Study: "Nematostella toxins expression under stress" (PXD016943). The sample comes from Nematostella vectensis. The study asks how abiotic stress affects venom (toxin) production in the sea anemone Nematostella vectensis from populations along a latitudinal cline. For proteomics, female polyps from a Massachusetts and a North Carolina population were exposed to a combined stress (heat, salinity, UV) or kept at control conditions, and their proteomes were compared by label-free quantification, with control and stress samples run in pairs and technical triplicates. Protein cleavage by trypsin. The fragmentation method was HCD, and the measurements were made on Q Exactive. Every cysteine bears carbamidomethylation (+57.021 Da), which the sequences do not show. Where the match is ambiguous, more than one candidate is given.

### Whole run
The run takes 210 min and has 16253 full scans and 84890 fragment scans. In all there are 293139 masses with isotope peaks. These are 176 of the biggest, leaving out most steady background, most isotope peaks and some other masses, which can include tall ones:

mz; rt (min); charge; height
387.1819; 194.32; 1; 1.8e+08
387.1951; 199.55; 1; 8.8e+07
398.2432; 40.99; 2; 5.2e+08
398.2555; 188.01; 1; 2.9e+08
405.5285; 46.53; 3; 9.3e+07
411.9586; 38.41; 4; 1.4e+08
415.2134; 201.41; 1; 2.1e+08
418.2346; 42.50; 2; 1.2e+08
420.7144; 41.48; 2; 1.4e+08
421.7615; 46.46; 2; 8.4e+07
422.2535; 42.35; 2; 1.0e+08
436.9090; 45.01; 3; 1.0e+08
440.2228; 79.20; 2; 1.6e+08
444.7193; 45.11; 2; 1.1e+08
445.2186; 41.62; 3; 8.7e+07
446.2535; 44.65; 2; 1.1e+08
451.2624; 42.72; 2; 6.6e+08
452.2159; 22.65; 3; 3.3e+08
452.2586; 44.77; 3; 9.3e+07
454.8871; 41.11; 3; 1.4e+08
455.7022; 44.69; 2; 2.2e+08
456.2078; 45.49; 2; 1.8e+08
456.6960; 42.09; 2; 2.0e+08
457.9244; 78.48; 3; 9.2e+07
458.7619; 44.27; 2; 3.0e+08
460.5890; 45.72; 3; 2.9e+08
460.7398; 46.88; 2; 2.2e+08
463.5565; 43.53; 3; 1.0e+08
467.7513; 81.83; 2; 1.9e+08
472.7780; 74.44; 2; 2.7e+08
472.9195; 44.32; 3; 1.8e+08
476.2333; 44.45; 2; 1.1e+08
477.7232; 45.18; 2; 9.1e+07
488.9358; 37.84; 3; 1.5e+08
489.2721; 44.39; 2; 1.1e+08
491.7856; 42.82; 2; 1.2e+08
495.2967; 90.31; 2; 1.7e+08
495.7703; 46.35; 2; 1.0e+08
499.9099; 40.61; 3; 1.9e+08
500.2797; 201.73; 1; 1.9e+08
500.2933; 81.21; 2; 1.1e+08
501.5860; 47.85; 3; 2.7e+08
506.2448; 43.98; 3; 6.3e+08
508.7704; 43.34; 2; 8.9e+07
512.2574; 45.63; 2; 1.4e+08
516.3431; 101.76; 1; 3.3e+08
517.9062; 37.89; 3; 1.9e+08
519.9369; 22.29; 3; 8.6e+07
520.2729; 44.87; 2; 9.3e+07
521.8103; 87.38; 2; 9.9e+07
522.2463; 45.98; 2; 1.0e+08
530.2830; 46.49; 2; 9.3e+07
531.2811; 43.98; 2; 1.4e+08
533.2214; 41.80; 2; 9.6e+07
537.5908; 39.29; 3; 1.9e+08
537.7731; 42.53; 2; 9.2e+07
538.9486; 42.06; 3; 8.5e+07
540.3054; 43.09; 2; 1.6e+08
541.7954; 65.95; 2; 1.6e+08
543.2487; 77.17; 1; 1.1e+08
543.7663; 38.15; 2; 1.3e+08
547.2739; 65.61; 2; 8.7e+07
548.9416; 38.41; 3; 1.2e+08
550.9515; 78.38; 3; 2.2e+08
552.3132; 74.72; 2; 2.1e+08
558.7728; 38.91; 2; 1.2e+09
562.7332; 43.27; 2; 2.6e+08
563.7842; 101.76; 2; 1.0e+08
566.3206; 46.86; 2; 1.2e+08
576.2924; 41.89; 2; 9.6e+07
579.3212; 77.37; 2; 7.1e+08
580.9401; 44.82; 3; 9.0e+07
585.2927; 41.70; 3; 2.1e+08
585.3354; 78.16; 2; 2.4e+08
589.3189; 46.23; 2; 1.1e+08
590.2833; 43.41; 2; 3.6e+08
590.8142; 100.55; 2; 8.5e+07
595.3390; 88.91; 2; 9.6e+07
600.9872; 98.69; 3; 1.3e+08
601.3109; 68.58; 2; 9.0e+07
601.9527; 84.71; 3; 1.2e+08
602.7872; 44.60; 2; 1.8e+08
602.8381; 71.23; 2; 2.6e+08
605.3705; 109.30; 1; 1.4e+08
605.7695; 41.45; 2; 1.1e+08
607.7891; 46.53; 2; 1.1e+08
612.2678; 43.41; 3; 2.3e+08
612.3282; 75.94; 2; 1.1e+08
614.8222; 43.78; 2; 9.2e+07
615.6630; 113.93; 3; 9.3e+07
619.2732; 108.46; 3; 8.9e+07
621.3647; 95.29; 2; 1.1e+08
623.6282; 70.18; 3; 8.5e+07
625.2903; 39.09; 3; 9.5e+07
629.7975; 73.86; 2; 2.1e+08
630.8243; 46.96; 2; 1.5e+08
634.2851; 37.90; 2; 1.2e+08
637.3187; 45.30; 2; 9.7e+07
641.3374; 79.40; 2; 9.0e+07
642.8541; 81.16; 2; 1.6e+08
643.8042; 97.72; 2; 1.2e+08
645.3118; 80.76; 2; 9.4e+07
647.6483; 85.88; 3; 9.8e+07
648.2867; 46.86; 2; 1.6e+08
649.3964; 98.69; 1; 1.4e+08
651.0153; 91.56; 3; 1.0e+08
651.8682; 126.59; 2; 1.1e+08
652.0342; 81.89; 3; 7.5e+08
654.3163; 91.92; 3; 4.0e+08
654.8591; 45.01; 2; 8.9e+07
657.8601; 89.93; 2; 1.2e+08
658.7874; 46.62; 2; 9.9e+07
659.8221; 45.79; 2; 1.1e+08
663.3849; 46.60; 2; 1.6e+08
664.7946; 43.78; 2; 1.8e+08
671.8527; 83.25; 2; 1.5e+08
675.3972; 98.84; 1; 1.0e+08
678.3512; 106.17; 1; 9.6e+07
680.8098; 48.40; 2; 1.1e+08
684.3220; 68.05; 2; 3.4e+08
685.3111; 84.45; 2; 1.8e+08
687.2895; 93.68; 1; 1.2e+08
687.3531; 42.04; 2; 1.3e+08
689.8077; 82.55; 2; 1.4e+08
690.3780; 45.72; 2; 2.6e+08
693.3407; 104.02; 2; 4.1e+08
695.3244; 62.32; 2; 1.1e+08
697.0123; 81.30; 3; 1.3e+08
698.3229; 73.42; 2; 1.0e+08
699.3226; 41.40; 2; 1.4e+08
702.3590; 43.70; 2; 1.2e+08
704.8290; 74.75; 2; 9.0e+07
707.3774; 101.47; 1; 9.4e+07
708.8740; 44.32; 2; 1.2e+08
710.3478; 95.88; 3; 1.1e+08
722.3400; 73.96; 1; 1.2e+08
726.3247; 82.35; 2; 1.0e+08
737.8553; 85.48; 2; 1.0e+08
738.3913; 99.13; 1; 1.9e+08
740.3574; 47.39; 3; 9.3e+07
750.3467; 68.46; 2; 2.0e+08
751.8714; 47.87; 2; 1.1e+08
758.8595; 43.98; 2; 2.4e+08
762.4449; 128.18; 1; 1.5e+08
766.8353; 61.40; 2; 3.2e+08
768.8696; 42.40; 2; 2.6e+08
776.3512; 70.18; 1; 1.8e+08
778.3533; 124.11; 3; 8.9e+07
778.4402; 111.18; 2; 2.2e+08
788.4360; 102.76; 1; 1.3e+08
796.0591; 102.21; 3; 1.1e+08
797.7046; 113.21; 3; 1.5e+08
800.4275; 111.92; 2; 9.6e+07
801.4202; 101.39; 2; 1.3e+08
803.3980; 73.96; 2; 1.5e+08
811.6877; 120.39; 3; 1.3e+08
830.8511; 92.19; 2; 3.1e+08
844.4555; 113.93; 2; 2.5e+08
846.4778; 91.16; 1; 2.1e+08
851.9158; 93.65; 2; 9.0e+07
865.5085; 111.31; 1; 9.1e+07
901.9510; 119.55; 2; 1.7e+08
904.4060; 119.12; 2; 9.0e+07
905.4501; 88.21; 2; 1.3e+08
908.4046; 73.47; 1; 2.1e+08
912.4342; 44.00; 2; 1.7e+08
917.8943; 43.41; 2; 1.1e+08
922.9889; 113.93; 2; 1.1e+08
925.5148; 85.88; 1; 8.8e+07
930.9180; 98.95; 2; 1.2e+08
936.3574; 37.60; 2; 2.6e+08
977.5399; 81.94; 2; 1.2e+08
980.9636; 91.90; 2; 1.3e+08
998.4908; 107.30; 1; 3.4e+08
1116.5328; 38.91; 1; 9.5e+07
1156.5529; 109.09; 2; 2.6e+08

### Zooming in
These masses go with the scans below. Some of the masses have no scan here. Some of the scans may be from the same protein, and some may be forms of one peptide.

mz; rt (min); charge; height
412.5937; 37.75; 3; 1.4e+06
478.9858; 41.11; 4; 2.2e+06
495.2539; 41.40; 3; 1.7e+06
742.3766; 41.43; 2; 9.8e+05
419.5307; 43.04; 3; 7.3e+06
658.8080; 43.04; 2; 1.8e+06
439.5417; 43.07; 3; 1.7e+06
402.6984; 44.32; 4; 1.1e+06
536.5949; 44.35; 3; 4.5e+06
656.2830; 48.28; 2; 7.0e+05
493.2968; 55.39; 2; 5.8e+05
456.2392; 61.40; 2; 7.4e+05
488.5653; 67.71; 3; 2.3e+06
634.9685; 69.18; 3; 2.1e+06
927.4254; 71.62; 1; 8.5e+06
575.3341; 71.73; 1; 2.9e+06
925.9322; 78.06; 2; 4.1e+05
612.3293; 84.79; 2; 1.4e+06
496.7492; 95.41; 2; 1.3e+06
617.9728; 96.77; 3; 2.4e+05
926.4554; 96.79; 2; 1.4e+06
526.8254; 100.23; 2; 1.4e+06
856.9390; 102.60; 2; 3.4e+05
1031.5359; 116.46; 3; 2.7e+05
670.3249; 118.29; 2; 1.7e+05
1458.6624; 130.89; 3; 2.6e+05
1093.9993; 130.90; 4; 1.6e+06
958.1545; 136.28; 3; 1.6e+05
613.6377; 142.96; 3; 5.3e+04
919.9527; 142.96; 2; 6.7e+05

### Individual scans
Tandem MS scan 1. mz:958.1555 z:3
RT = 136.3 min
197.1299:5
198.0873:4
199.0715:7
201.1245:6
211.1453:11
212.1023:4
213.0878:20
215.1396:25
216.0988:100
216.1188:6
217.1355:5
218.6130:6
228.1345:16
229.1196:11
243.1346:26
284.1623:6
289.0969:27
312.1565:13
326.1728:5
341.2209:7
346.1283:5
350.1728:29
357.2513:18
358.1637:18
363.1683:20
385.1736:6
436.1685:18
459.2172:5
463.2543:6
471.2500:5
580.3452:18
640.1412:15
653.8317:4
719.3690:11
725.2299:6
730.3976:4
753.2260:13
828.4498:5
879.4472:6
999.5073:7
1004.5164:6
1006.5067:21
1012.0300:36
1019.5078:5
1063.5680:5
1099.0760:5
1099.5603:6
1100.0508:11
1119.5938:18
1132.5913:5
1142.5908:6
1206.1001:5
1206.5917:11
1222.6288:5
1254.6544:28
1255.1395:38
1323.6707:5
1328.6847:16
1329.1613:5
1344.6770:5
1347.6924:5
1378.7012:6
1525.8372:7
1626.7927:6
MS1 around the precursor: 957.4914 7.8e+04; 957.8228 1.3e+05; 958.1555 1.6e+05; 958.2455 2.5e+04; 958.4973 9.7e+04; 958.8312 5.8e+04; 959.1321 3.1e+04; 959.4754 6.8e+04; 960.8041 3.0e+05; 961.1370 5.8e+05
First choice: SQFPDVSSPPAPKDDGLLNSVWNLMR via the M+2 peak
Assignment confidence: 90%
Protein: Glucosidase II subunit alpha (NEMVEDRAFT_v1g238696, A7RJ81)
Peak identities: b2-H2O (198.0873); b2-NH3 (199.0715); b2 (216.0988); int PDV (312.1565); int LLN (341.2209); b3 (363.1683); y5 (719.3690); y15++ (879.4472); y18++ (1012.0300); y8 (1019.5078); y20++ (1099.0760); y9 (1132.5913); y22++ (1206.1001); y22++ 13C (1206.5917); y23++ (1254.6544)

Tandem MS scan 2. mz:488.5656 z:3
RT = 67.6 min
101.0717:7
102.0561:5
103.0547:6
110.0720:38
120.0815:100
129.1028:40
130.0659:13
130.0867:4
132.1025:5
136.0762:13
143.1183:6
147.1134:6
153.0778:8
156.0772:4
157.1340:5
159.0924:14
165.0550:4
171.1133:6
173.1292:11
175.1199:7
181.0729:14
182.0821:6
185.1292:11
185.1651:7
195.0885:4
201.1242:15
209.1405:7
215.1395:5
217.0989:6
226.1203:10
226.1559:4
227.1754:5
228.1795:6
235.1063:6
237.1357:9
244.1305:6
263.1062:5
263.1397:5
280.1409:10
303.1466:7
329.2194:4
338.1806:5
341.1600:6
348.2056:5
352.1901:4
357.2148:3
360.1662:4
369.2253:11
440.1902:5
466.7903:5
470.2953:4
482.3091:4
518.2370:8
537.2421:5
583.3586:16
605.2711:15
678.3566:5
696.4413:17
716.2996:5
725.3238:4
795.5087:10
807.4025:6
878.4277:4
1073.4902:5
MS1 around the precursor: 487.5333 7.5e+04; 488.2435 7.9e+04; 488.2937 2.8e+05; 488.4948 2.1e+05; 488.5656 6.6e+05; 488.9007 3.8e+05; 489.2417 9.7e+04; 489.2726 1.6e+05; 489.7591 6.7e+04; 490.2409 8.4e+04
First choice: FDKPGWQSGTGHF
Assignment confidence: 80%
Protein: SCP domain-containing protein (NEMVEDRAFT_v1g196778, A7RGC8), if the peptide is right
Peak identities: Q immonium (101.0717); H immonium (110.0720); F immonium (120.0815); W immonium (159.0924); a2 (235.1063); b2 (263.1062); y2 (303.1466); int PGW (341.1600); y3 (360.1662); y5 (518.2370); y10++ (537.2421); y6 (605.2711); y7-NH3 (716.2996); y10 (1073.4902)

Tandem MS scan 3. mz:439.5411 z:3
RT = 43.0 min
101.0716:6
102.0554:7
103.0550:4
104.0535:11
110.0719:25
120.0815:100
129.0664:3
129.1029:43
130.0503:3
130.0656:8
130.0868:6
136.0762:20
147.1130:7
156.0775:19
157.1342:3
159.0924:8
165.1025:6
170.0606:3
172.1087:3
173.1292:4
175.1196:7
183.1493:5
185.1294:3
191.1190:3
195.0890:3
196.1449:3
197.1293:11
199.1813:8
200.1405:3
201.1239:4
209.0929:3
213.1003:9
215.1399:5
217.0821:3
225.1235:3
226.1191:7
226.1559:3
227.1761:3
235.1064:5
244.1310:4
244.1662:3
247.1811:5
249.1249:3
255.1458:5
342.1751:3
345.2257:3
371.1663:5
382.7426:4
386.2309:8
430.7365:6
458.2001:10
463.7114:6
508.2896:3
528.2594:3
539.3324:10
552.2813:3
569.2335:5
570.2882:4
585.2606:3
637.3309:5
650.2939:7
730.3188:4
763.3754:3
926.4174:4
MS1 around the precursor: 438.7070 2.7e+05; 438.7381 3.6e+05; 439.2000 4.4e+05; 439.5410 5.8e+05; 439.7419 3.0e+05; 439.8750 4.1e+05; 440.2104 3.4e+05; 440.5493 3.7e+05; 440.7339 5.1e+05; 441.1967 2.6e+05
First choice: FDKPGWQSGTGH
Assignment confidence: 85%
Protein: SCP domain-containing protein (NEMVEDRAFT_v1g196778, A7RGC8)
Peak identities: Q immonium (101.0716); H immonium (110.0719); F immonium (120.0815); y1 (156.0775); W immonium (159.0924); y2-H2O (195.0890); y2 (213.1003); a2 (235.1064); y4 (371.1663); y5 (458.2001); y9++ (463.7114); y6-NH3 (569.2335); y9 (926.4174)

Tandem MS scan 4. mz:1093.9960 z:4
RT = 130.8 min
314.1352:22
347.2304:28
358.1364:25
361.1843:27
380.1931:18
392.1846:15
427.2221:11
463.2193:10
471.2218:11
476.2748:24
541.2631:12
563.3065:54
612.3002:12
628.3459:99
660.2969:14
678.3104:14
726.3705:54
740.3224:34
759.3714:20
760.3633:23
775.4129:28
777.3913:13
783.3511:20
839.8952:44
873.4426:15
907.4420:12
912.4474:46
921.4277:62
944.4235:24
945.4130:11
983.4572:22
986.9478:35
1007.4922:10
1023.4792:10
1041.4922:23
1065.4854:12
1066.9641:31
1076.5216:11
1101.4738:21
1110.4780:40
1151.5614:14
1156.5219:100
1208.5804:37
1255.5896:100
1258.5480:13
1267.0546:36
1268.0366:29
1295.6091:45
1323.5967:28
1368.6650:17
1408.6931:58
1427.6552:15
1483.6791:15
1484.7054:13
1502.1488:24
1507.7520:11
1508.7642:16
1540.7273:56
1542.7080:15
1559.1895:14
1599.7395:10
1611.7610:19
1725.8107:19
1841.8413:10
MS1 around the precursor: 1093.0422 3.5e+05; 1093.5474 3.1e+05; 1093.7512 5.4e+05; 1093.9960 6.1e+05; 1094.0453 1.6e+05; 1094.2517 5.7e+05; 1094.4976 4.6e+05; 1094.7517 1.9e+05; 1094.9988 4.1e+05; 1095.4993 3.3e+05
First choice: LEHSSADSRPGQGENLYMCSPSEINAGDIVDEWYSEISK via the M+2 peak
Assignment confidence: 65%
Lower-ranked matches: LEHSSADSRPGQGENLYMCSPSEIN(deam)AGDIVDEWYSEISK via the M+1 peak [35%]
Protein: SCP domain-containing protein (NEMVEDRAFT_v1g196778, A7RGC8)
Peak identities for the first candidate: int PSE (314.1352); y3 (347.2304); int NAGD (358.1364); b3 (380.1931); int PSEI (427.2221); y4 (476.2748); int PSEIN (541.2631); y5 (563.3065); int PSEINA (612.3002); y6 (726.3705); b7 (740.3224); b15++ (783.3511); b16++ (839.8952); y7 (912.4474); b17++ (921.4277); b26+++ (944.4235); b9 (983.4572); b18++ (986.9478); y8-H2O (1023.4792); y8 (1041.4922); b19++ (1066.9641); y19++ (1076.5216); b20-H2O++ (1101.4738); b20++ (1110.4780); y9 (1156.5219); y10 (1255.5896); b23++ (1267.0546); b24++ (1323.5967); y11 (1368.6650); b28++ (1502.1488); y13 (1540.7273); y14 (1611.7610); y15 (1725.8107); b17 (1841.8413)

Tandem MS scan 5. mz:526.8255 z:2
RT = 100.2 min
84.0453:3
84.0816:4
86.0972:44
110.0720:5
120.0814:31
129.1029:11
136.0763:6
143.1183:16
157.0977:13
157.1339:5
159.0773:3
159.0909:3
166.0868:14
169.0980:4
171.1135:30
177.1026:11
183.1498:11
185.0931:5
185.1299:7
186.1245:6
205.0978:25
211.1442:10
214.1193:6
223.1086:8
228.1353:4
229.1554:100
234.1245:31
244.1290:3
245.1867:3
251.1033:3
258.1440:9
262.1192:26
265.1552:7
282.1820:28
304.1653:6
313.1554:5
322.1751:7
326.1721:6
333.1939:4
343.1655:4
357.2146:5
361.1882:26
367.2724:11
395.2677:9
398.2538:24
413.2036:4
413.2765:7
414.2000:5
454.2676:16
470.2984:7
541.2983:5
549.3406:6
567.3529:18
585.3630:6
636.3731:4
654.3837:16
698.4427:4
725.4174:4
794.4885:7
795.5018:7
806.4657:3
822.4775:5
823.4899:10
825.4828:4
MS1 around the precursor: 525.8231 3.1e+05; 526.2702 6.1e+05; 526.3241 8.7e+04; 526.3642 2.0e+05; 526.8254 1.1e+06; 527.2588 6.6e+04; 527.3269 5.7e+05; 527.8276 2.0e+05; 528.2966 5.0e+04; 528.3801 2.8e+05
First choice: VASPLDKIPL
Assignment confidence: 99%
Protein: Glucosidase II subunit alpha (NEMVEDRAFT_v1g238696, A7RJ81)
Peak identities: K-NH3 immonium (84.0816); L/I immonium (86.0972); a2 (143.1183); b2 (171.1135); y2-H2O (211.1442); y2 (229.1554); b3 (258.1440); int PLD (326.1721); int LDK (357.2146); y7++ (398.2538); int SPLD (413.2036); int PLDK (454.2676); int LDKI (470.2984); y5-H2O (567.3529); y5 (585.3630); y6 (698.4427); y7 (795.5018)

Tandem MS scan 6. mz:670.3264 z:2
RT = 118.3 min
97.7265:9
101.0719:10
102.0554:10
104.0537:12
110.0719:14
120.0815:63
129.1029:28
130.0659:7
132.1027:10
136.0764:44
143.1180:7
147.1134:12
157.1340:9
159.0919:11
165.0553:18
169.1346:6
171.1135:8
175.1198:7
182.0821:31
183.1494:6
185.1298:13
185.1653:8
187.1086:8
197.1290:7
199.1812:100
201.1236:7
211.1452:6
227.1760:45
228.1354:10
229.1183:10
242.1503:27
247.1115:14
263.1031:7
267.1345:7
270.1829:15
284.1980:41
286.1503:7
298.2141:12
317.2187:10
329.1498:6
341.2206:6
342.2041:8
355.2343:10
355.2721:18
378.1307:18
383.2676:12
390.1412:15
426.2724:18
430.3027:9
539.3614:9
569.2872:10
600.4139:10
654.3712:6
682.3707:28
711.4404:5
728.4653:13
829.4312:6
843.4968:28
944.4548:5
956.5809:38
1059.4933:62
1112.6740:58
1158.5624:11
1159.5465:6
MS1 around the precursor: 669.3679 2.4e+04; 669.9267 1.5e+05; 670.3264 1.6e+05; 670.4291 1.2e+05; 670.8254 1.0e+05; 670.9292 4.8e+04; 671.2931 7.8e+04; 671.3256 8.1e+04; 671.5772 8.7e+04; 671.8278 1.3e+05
First choice: REPWLFDDVY
Assignment confidence: 99%
Protein: Glucosidase II subunit alpha (NEMVEDRAFT_v1g238696, A7RJ81)
Peak identities: E immonium (102.0554); F immonium (120.0815); Y immonium (136.0764); W immonium (159.0919); y1 (182.0821); b2 (286.1503); int FDD (378.1307); b4 (569.2872); a5 (654.3712); b5 (682.3707); b6 (829.4312); b7 (944.4548); b8 (1059.4933); b9 (1158.5624)

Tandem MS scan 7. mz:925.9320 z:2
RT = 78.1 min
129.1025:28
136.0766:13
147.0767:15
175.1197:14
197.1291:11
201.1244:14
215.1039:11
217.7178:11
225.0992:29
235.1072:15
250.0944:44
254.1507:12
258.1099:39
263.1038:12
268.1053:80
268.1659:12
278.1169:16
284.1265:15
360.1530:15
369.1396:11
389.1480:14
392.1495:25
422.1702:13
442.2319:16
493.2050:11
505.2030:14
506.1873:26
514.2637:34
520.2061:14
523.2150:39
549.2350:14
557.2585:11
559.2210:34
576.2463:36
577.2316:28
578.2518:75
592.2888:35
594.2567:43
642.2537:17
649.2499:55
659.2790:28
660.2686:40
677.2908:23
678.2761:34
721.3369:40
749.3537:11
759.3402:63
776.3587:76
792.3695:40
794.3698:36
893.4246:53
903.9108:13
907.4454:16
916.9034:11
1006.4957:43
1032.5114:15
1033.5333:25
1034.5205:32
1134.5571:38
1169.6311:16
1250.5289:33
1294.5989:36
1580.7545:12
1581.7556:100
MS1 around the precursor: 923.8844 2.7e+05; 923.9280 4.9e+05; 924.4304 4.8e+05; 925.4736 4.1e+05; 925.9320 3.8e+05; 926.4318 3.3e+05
First choice: VDVDQCQLTAESCGIR
Assignment confidence: 99%
Protein: Thioredoxin domain-containing protein (NEMVEDRAFT_v1g129806, A7SSF5)
Peak identities: y1 (175.1197); b2 (215.1039); b5 (557.2585); y5 (592.2888); y6 (721.3369); y7 (792.3695); y8 (893.4246); precursor-H2O++ (916.9034); y9 (1006.4957); y10 (1134.5571); y11 (1294.5989)

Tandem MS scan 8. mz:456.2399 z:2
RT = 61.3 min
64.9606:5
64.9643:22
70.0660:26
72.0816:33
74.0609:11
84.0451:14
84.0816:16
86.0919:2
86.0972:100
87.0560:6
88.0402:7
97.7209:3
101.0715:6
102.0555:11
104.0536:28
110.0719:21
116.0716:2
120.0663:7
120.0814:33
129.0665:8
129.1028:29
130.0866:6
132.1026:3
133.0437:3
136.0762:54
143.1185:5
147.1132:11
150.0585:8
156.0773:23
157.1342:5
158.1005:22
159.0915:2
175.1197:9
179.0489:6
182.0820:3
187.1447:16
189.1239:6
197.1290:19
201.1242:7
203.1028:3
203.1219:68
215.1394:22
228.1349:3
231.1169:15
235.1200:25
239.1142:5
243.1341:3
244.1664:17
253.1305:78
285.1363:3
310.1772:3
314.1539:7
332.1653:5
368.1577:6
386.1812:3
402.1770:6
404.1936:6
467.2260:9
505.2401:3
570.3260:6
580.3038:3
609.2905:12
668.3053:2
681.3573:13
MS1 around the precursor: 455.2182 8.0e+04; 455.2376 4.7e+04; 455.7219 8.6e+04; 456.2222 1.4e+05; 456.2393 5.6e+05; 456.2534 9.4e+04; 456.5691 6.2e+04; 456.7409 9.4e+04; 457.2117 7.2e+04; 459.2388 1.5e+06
First choice: MVTIVDPH
Assignment confidence: 99%
Protein: Glucosidase II subunit alpha (NEMVEDRAFT_v1g238696, A7RJ81)
Peak identities: P immonium (70.0660); V immonium (72.0816); T immonium (74.0609); L/I immonium (86.0972); D immonium (88.0402); M immonium (104.0536); H immonium (110.0719); y1 (156.0773); int TI-CO (187.1447); int TI-H2O (197.1290); int VT (201.1242); a2 (203.1219); int TI (215.1394); b2 (231.1169); y2-H2O (235.1200); y2 (253.1305); b3-H2O (314.1539); b3 (332.1653); y3 (368.1577); y4 (467.2260); y6 (681.3573)

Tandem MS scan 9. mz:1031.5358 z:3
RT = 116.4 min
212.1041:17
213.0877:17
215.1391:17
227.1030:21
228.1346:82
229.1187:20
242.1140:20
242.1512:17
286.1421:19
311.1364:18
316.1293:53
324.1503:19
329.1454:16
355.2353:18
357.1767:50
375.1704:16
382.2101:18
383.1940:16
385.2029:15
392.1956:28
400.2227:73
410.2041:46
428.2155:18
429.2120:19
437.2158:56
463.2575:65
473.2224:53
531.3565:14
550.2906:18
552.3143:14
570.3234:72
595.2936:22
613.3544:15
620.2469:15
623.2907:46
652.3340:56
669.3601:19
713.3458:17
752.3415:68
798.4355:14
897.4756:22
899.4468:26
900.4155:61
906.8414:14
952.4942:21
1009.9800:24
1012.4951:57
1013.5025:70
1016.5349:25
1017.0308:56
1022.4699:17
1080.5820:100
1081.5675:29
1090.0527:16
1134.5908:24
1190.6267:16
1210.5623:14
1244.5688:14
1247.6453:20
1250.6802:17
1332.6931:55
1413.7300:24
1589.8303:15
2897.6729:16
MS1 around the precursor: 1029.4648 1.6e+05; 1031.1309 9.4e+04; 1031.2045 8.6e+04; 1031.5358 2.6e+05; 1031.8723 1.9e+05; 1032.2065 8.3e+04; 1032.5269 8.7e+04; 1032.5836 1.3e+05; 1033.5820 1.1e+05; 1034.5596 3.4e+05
First choice: GPSSVGLDISFPGVEHVYGIPEHADSLALK via the M+1 peak
Assignment confidence: 90%
Protein: Glucosidase II subunit alpha (NEMVEDRAFT_v1g238696, A7RJ81)
Peak identities: b3 (242.1140); int GLD (286.1421); b4-H2O (311.1364); b4 (329.1454); int PGVE (383.1940); a5 (400.2227); b5-H2O (410.2041); b5 (428.2155); y5 (531.3565); b8 (713.3458); y19++ (1016.5349); y19++ 13C (1017.0308); y10 (1080.5820); y20-NH3++ (1081.5675); y20++ (1090.0527); y23++ (1247.6453); y12 (1250.6802); y25++ (1332.6931); y13 (1413.7300)

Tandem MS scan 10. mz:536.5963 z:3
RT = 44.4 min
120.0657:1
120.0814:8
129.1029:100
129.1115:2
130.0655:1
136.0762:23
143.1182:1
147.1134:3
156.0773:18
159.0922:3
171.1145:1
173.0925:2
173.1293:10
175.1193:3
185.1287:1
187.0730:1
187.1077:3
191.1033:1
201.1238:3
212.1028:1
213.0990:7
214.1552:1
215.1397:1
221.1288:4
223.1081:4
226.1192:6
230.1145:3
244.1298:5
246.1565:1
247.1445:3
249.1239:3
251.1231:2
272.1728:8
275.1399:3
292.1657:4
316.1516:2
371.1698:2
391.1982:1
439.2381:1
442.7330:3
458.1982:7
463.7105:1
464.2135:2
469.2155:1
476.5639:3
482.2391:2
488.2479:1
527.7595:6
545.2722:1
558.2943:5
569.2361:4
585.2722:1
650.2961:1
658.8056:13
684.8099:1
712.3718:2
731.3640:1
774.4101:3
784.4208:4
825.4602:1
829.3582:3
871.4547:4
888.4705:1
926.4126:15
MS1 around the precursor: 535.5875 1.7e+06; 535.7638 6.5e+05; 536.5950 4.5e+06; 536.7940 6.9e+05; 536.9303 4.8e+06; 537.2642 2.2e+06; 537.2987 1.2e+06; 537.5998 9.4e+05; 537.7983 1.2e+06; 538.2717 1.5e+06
Against scan 3, the neutral mass is about 291.17 Da heavier. The peaks in common include that scan's y1, y2, y4, y5, y9 and y9++.
First choice: YKFDKPGWQSGTGH
Assignment confidence: 99%
Protein: SCP domain-containing protein (NEMVEDRAFT_v1g196778, A7RGC8)
Peak identities: F immonium (120.0814); Y immonium (136.0762); y1 (156.0773); W immonium (159.0922); y2 (213.0990); b2-NH3 (275.1399); b2 (292.1657); y4 (371.1698); int KFD (391.1982); b3 (439.2381); y5 (458.1982); y9++ (463.7105); y13+++ (482.2391); int FDKP (488.2479); y10++ (527.7595); y6-NH3 (569.2361); y11++ (585.2722); y12-NH3++ (650.2961); y12++ (658.8056); y8 (829.3582); y9 (926.4126)

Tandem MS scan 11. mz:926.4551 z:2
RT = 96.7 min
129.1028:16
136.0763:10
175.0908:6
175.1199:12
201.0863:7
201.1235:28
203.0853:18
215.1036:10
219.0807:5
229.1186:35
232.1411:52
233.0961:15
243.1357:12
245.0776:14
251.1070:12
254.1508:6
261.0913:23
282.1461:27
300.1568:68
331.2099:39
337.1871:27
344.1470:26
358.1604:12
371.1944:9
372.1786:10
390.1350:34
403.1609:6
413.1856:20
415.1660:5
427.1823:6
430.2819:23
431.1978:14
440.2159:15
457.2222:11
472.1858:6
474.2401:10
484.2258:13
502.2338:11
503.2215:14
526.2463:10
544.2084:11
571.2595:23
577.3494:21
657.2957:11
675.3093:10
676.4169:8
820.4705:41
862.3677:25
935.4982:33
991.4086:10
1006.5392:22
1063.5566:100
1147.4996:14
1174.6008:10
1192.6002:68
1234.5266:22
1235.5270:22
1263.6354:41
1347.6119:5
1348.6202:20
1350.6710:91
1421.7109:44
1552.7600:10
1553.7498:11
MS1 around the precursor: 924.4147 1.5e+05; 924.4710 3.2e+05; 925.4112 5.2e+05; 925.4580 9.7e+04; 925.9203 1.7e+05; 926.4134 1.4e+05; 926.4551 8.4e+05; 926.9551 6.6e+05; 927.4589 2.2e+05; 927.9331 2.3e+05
First choice: EVAMASAEGADGSVFVVGR
Assignment confidence: 99%
Protein: SCP domain-containing protein (NEMVEDRAFT_v1g196778, A7RGC8)
Peak identities: int AM-CO (175.0908); y1 (175.1199); int AE (201.0863); a2 (201.1235); int AM (203.0853); b2 (229.1186); y2 (232.1411); b3-H2O (282.1461); b3 (300.1568); y3 (331.2099); b4-H2O (413.1856); y4 (430.2819); b4 (431.1978); a5 (474.2401); b5-H2O (484.2258); b5 (502.2338); b6-H2O (571.2595); y5 (577.3494); y6 (676.4169); y8 (820.4705); y9 (935.4982); y10 (1006.5392); y11 (1063.5566); y12-H2O (1174.6008); y12 (1192.6002); y13 (1263.6354); y14 (1350.6710); y15 (1421.7109); y16 (1552.7600)

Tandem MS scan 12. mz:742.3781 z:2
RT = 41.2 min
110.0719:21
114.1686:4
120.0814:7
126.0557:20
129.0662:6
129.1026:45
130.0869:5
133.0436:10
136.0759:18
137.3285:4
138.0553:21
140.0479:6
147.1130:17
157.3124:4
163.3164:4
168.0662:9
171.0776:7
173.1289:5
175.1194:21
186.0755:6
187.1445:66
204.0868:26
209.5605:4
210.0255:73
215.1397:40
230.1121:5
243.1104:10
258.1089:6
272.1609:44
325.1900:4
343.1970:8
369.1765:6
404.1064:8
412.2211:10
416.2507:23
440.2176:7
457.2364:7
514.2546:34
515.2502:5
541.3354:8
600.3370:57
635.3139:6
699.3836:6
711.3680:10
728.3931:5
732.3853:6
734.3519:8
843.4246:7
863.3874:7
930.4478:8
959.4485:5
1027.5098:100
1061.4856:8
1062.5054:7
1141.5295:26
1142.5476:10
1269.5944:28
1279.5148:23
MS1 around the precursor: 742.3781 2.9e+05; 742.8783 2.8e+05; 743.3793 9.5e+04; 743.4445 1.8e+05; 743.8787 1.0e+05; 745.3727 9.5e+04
First choice: TLGANPSDQPSPTAK
Assignment confidence: 99%
Protein: Usherin (NEMVEDRAFT_v1g199904, A7RNY3)
Peak identities: int GA (129.0662); y1-H2O (129.1026); y1-NH3 (130.0869); y1 (147.1130); a2 (187.1445); b2 (215.1397); int GAN (243.1104); b3 (272.1609); b4-H2O (325.1900); b4 (343.1970); y4 (416.2507); b5-NH3 (440.2176); b5 (457.2364); y10++ (514.2546); y6 (600.3370); y13++ (635.3139); y7-NH3 (711.3680); y7 (728.3931); y8 (843.4246); y9 (930.4478); y10 (1027.5098); y11 (1141.5295); y13 (1269.5944)

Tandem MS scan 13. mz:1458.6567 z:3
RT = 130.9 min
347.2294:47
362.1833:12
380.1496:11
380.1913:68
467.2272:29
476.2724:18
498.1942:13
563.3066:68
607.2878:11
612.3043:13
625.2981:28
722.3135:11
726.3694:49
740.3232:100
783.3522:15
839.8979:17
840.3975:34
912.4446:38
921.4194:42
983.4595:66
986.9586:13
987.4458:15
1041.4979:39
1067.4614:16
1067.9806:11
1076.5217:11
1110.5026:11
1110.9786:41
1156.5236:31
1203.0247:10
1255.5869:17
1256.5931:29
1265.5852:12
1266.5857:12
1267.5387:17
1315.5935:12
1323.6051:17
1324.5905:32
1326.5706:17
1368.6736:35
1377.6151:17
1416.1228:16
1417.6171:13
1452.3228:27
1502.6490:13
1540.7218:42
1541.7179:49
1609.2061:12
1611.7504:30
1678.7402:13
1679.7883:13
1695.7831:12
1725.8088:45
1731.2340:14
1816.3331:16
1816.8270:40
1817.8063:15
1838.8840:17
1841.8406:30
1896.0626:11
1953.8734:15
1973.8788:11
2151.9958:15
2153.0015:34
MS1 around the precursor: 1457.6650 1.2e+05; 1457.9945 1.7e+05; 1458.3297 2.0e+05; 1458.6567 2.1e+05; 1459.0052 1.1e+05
First choice: LEHSSADSRPGQGEN(deam)LYMCSPSEINAGDIVDEWYSEISK via the M+2 peak
Assignment confidence: 50%
Lower-ranked matches: LEHSSADSRPGQ(deam)GENLYMCSPSEINAGDIVDEWYSEISK via the M+2 peak [30%]; LEHSSADSRPGQGENLYMCSPSEINAGDIVDEWYSEISK via the M+3 peak [10%]
Protein: SCP domain-containing protein (NEMVEDRAFT_v1g196778, A7RGC8)
Peak identities for the first candidate: y3 (347.2294); b3-H2O (362.1833); int YSE (380.1496); b3 (380.1913); b4 (467.2272); y4 (476.2724); y5 (563.3066); b6-H2O (607.2878); int PSEINA (612.3043); b6 (625.2981); b7-H2O (722.3135); y6 (726.3694); b7 (740.3232); b16++ (840.3975); y7 (912.4446); b9 (983.4595); b18++ (987.4458); y8 (1041.4979); b19++ (1067.4614); y19-NH3++ (1067.9806); y19++ (1076.5217); b20++ (1110.9786); y9 (1156.5236); b22++ (1203.0247); y10 (1255.5869); y10 13C (1256.5931); b12 (1265.5852); b12 13C (1266.5857); b23++ (1267.5387); b24-NH3++ (1315.5935); y11 (1368.6736); precursor-NH3+++ (1452.3228); b28++ (1502.6490); y13 (1540.7218); y13 13C (1541.7179); y28-H2O++ (1609.2061); y14 (1611.7504); b16 (1679.7883); y15 (1725.8088); y32++ (1816.8270); y16 (1838.8840); b18 (1973.8788); y19 (2151.9958); y19 13C (2153.0015)

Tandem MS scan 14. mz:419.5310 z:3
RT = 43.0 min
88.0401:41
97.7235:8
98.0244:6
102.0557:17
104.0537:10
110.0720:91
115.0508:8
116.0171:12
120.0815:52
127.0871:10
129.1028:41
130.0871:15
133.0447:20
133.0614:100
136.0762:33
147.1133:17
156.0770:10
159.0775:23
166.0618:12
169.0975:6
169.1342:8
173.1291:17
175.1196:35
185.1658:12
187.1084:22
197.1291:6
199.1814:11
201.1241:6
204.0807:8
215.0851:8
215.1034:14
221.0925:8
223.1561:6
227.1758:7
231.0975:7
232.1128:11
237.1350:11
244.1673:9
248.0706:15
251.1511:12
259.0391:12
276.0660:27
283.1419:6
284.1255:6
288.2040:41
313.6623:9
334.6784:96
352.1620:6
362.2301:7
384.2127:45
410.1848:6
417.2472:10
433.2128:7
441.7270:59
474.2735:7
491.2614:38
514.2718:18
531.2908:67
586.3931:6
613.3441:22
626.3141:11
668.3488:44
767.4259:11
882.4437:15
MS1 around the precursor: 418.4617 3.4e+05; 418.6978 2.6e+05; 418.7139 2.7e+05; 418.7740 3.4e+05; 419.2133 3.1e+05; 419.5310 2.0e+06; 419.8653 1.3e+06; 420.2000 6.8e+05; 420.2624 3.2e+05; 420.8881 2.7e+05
First choice: DCVDVHNELR
Assignment confidence: 99%
Protein: SCP domain-containing protein (NEMVEDRAFT_v1g196778, A7RGC8)
Peak identities: a1 (88.0401); E immonium (102.0557); H immonium (110.0720); C(cam) immonium (133.0447); y1 (175.1196); int VD-CO (187.1084); int VD (215.1034); int VH (237.1350); a2 (248.0706); b2 (276.0660); y2 (288.2040); y5++ (334.6784); int DVH (352.1620); y6++ (384.2127); y3 (417.2472); y7-NH3++ (433.2128); y7++ (441.7270); y8++ (491.2614); y4 (531.2908); y5 (668.3488); y6 (767.4259); y7 (882.4437)

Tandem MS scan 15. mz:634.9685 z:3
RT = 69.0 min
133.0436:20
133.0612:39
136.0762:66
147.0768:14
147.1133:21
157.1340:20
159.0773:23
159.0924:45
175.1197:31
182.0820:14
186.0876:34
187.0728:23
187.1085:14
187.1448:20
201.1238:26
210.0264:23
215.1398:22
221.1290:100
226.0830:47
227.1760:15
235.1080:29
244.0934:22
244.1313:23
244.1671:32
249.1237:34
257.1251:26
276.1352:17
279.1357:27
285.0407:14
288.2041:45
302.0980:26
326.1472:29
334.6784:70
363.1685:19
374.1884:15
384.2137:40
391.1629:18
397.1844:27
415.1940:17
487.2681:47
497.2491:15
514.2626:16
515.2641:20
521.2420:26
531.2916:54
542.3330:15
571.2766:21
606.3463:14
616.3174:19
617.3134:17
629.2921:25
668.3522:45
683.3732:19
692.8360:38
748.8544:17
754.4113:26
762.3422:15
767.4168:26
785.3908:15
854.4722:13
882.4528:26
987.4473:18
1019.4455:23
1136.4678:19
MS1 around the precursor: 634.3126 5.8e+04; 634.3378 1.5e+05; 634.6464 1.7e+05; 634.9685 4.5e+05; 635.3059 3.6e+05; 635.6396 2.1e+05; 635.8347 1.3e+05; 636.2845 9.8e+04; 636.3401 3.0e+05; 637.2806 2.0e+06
Relative to scan 14, this peptide measures about 646.31 Da heavier. Shared peaks include scan 14's y1, y2, y4, y5, y5++, y6, y6++ and y7.
First choice: (ac)-SNFQKDCVDVHNELR
Assignment confidence: 99%
Protein: SCP domain-containing protein (NEMVEDRAFT_v1g196778, A7RGC8)
Peak identities: C(cam) immonium (133.0436); y1 (175.1197); b2-H2O (226.0830); b2 (244.0934); y2 (288.2041); y5++ (334.6784); a3 (363.1685); y6++ (384.2137); b3 (391.1629); y4-NH3 (514.2626); y4 (531.2916); y9++ (571.2766); precursor-NH3+++ (629.2921); y5 (668.3522); y11++ (692.8360); b6 (762.3422); y6 (767.4168); y7 (882.4528); b9 (1136.4678)

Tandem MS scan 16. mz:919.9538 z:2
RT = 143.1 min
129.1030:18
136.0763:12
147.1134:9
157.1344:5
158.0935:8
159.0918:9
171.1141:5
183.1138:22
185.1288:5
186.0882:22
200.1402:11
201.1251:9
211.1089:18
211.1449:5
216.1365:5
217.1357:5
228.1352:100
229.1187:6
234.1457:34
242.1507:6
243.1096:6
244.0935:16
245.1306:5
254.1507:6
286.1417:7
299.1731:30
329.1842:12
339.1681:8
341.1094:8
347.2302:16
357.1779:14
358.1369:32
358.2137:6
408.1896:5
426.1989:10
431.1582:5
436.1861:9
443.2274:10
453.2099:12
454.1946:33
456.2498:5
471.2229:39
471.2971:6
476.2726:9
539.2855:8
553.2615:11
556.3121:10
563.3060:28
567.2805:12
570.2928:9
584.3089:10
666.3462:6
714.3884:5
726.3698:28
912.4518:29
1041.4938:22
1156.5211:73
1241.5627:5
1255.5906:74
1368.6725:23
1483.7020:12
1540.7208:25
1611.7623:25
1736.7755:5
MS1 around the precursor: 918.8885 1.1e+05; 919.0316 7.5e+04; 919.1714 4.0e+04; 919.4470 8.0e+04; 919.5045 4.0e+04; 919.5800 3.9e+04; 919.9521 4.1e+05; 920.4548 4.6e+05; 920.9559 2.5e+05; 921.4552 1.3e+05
First choice: INAGDIVDEWYSEISK
Assignment confidence: 98%
Protein: SCP domain-containing protein (NEMVEDRAFT_v1g196778, A7RGC8)
Peak identities: y1-H2O (129.1030); Y immonium (136.0763); y1 (147.1134); int NA-CO (158.0935); W immonium (159.0918); int IS-H2O (183.1138); int NA (186.0882); a2 (200.1402); int IS (201.1251); b2-NH3 (211.1089); y2-H2O (216.1365); b2 (228.1352); int DI (229.1187); y2 (234.1457); int NAG (243.1096); int AGD (244.0935); int GDI (286.1417); b3 (299.1731); b4-NH3 (339.1681); y3 (347.2302); int AGDI (357.1779); int NAGD (358.1369); int DEW (431.1582); a5 (443.2274); b5-H2O (453.2099); b5-NH3 (454.1946); b5 (471.2229); y4 (476.2726); a6 (556.3121); y5 (563.3060); b6-NH3 (567.2805); b6 (584.3089); b7-NH3 (666.3462); y6 (726.3698); y7 (912.4518); y8 (1041.4938); y9 (1156.5211); y10 (1255.5906); y11 (1368.6725); y12 (1483.7020); y13 (1540.7208); y14 (1611.7623)

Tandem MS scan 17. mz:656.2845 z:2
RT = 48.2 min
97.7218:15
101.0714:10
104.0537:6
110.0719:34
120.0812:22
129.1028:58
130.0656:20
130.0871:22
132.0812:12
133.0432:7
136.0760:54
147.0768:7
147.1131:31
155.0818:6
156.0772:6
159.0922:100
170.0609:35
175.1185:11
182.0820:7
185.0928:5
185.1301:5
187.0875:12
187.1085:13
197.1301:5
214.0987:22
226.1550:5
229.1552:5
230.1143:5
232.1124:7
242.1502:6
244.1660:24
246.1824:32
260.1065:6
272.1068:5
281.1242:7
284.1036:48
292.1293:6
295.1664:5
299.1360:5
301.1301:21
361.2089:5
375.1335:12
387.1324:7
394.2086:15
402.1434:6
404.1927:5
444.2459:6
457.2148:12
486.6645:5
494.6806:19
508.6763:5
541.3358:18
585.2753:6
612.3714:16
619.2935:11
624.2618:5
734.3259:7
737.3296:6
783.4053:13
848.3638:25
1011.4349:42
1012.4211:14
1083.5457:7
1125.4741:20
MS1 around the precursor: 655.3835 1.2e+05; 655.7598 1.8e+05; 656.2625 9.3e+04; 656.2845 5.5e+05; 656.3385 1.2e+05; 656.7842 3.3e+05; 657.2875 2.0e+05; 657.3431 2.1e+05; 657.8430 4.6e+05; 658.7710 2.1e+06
First choice: WNYNDEEDVK
Assignment confidence: 99%
Protein: Glucosidase II subunit alpha (NEMVEDRAFT_v1g238696, A7RJ81)
Peak identities: y1-H2O (129.1028); y1-NH3 (130.0871); Y immonium (136.0760); y1 (147.1131); W immonium (159.0922); y2-NH3 (229.1552); y2 (246.1824); b2-NH3 (284.1036); b2 (301.1301); y3 (361.2089); y5 (619.2935); y6 (734.3259); y7 (848.3638); y8 (1011.4349); y9 (1125.4741)

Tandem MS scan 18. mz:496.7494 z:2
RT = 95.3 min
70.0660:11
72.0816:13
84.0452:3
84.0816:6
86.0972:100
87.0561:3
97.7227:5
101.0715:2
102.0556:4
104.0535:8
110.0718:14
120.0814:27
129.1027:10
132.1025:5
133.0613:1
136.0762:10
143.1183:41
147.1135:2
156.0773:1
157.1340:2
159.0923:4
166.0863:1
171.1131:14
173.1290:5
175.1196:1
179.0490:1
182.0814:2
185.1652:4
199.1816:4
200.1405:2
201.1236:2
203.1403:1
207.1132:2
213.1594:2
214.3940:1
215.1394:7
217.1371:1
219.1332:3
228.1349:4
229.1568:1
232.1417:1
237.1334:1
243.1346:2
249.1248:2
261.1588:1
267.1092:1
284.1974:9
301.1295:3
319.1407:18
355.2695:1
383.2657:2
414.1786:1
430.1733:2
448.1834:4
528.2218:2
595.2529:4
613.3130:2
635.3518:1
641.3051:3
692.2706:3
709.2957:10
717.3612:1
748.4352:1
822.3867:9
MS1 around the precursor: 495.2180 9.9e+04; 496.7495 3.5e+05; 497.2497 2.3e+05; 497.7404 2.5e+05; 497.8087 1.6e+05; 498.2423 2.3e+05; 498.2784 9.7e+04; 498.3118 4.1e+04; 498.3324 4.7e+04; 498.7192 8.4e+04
First choice: GLLNFEHY
Assignment confidence: 99%
Protein: Glucosidase II subunit alpha (NEMVEDRAFT_v1g238696, A7RJ81)
Peak identities: E-H2O immonium (84.0452); L/I immonium (86.0972); N immonium (87.0561); E immonium (102.0556); H immonium (110.0718); F immonium (120.0814); Y immonium (136.0762); a2 (143.1183); b2 (171.1131); y1 (182.0814); int LN-CO (200.1405); int LN (228.1349); int EH (267.1092); b3 (284.1974); y2-H2O (301.1295); y2 (319.1407); int FEH (414.1786); y3-H2O (430.1733); y3 (448.1834); int NFEH (528.2218); y4 (595.2529); y5-NH3 (692.2706); y5 (709.2957); y6 (822.3867)

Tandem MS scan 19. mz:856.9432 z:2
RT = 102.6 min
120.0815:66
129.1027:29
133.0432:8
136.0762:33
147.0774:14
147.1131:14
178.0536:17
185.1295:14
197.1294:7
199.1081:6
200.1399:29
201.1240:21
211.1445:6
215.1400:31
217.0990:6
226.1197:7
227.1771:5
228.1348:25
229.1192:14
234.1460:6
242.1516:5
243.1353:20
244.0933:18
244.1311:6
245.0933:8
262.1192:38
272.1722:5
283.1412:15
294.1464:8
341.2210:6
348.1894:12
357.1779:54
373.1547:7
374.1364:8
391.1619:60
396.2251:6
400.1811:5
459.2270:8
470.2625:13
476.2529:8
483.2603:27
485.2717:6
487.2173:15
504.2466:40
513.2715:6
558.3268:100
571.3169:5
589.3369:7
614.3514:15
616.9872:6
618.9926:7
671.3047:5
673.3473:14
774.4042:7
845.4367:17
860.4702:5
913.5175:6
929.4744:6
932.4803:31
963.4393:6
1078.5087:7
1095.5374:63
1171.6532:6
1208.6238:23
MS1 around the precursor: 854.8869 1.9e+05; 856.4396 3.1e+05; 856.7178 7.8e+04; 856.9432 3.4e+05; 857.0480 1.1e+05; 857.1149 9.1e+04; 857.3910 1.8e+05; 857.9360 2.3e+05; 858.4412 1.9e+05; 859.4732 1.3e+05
First choice: unknown

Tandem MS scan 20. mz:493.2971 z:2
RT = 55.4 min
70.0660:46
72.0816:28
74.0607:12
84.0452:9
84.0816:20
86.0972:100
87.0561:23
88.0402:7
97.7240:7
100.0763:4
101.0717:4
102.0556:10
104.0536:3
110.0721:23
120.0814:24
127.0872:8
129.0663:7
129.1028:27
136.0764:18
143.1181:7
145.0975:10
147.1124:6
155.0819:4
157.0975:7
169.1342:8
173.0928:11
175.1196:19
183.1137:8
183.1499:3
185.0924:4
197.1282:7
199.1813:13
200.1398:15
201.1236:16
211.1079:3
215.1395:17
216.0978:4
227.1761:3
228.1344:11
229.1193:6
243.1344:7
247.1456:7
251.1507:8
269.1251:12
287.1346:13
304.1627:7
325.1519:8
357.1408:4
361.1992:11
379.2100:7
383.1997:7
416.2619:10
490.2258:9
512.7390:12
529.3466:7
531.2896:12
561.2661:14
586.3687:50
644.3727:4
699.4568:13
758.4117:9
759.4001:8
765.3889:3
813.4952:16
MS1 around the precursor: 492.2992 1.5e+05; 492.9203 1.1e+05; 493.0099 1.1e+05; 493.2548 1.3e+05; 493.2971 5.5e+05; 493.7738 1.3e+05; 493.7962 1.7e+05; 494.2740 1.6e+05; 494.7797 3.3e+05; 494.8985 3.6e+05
First choice: ATNLGLIQR
Assignment confidence: 99%
Protein: Glucosidase II subunit alpha (NEMVEDRAFT_v1g238696, A7RJ81)
Peak identities: T immonium (74.0607); Q-NH3 immonium (84.0452); L/I immonium (86.0972); N immonium (87.0561); Q immonium (101.0717); a2 (145.0975); b2-H2O (155.0819); b2 (173.0928); y1 (175.1196); b3-H2O (269.1251); b3 (287.1346); y3 (416.2619); y4 (529.3466); y5 (586.3687); y6 (699.4568); y7 (813.4952)

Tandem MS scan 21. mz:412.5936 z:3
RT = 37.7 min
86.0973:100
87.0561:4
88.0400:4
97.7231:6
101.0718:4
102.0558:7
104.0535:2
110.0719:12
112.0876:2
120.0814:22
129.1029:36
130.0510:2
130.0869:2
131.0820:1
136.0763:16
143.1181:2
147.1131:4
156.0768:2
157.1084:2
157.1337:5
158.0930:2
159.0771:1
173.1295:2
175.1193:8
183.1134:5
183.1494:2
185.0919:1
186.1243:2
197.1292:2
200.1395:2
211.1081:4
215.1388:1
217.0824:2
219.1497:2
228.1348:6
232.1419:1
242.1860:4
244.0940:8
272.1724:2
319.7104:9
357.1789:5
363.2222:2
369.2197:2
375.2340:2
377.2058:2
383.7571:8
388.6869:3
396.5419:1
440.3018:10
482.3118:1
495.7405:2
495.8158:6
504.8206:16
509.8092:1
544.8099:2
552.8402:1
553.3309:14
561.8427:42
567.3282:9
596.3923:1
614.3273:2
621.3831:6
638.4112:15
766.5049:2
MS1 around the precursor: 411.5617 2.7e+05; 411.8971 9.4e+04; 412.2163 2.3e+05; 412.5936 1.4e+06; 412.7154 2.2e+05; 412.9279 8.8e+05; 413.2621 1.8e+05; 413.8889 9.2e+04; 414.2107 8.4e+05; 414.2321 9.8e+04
First choice: INELKPIRPR
Assignment confidence: 99%
Protein: Glucosidase II subunit alpha (NEMVEDRAFT_v1g238696, A7RJ81)
Peak identities: L/I immonium (86.0973); N immonium (87.0561); E immonium (102.0558); R-NH3 immonium (112.0876); y1-H2O (157.1084); y1-NH3 (158.0930); y1 (175.1193); a2 (200.1395); b2-NH3 (211.1081); b2 (228.1348); int LK (242.1860); int NE (244.0940); y2 (272.1724); y5++ (319.7104); b3 (357.1789); y6++ (383.7571); y7++ (440.3018); y8-H2O++ (495.8158); y8++ (504.8206); y9-H2O++ (552.8402); y9-NH3++ (553.3309); y9++ (561.8427); y5-NH3 (621.3831); y5 (638.4112); y6 (766.5049)

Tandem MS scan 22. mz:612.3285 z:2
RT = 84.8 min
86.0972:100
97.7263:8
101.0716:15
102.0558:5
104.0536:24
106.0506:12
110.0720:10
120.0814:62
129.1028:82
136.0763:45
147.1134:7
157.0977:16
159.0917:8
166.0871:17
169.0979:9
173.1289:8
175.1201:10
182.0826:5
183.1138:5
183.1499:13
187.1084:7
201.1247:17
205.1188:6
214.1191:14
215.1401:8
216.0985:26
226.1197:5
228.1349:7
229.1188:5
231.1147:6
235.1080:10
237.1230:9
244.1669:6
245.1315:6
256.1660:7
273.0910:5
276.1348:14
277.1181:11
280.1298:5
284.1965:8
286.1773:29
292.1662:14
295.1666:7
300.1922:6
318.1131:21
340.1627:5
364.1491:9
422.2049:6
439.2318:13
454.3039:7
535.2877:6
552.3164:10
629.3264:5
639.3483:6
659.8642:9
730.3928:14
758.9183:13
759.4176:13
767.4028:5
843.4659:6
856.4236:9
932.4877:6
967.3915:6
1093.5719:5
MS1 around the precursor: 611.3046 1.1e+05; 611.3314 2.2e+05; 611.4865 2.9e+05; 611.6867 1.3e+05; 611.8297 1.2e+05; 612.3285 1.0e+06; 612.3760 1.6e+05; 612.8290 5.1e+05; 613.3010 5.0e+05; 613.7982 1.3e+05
First choice: YKPAGNVLSQF
Assignment confidence: 65%
Protein: SCP domain-containing protein (NEMVEDRAFT_v1g196778, A7RGC8), if the peptide is right
Peak identities: L/I immonium (86.0972); Q immonium (101.0716); F immonium (120.0814); Y immonium (136.0763); y1 (166.0871); int PAG (226.1197); y2-H2O (276.1348); y2-NH3 (277.1181); b2 (292.1662); int VLS (300.1922); int PAGN (340.1627); y3-NH3 (364.1491); int PAGNV (439.2318); int PAGNVL (552.3164); b7 (730.3928); b8 (843.4659); y9 (932.4877)

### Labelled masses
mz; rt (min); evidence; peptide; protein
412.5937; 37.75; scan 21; INELKPIRPR; Glucosidase II subunit alpha (A7RJ81)
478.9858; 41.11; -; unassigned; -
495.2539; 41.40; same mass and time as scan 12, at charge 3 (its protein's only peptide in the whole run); TLGANPSDQPSPTAK; Usherin (A7RNY3) (rests on one peptide)
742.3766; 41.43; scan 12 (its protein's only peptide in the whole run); TLGANPSDQPSPTAK; Usherin (A7RNY3) (rests on one peptide)
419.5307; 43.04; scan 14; DCVDVHNELR; SCP domain-containing protein (A7RGC8)
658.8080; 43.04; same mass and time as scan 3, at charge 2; FDKPGWQSGTGH; SCP domain-containing protein (A7RGC8)
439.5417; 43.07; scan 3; FDKPGWQSGTGH; SCP domain-containing protein (A7RGC8)
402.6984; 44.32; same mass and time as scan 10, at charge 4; YKFDKPGWQSGTGH; SCP domain-containing protein (A7RGC8)
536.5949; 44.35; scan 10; YKFDKPGWQSGTGH; SCP domain-containing protein (A7RGC8)
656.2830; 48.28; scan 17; WNYNDEEDVK; Glucosidase II subunit alpha (A7RJ81)
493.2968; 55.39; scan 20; ATNLGLIQR; Glucosidase II subunit alpha (A7RJ81)
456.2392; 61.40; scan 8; MVTIVDPH; Glucosidase II subunit alpha (A7RJ81)
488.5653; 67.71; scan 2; FDKPGWQSGTGHF (uncertain); SCP domain-containing protein (A7RGC8), if the peptide is right
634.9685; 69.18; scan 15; (ac)-SNFQKDCVDVHNELR; SCP domain-containing protein (A7RGC8)
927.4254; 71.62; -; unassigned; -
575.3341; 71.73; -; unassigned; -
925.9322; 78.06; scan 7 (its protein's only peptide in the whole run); VDVDQCQLTAESCGIR; Thioredoxin domain-containing protein (A7SSF5) (rests on one peptide)
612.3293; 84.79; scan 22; YKPAGNVLSQF (uncertain); SCP domain-containing protein (A7RGC8), if the peptide is right
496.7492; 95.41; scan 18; GLLNFEHY; Glucosidase II subunit alpha (A7RJ81)
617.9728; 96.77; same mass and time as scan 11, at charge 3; EVAMASAEGADGSVFVVGR; SCP domain-containing protein (A7RGC8)
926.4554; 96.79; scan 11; EVAMASAEGADGSVFVVGR; SCP domain-containing protein (A7RGC8)
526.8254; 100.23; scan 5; VASPLDKIPL; Glucosidase II subunit alpha (A7RJ81)
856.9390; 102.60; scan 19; unassigned; -
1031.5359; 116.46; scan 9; GPSSVGLDISFPGVEHVYGIPEHADSLALK via the M+1 peak; Glucosidase II subunit alpha (A7RJ81)
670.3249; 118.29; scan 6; REPWLFDDVY; Glucosidase II subunit alpha (A7RJ81)
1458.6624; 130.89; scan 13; LEHSSADSRPGQGEN(deam)LYMCSPSEINAGDIVDEWYSEISK via the M+2 peak (uncertain); SCP domain-containing protein (A7RGC8)
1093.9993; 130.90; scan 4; LEHSSADSRPGQGENLYMCSPSEINAGDIVDEWYSEISK via the M+2 peak (uncertain); SCP domain-containing protein (A7RGC8)
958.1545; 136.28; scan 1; SQFPDVSSPPAPKDDGLLNSVWNLMR via the M+2 peak; Glucosidase II subunit alpha (A7RJ81)
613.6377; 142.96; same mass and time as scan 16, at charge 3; INAGDIVDEWYSEISK; SCP domain-containing protein (A7RGC8)
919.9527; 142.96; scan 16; INAGDIVDEWYSEISK; SCP domain-containing protein (A7RGC8)

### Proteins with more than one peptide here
- Scans 1, 5, 6, 8, 9, 17, 18, 20 and 21: 9 peptides of Glucosidase II subunit alpha (NEMVEDRAFT_v1g238696, A7RJ81). These scans cover residues 97-106, 167-174, 239-268, 342-351, 404-411, 523-531, 625-634, 734-743 and 820-845 of its 917 residues.
- Scans 3, 4, 10, 11, 13, 14, 15 and 16: 7 peptides of SCP domain-containing protein (NEMVEDRAFT_v1g196778, A7RGC8). These scans cover residues 2-16, 47-99 and 110-128 of its 147 residues. Scans 2 and 22 may belong here too.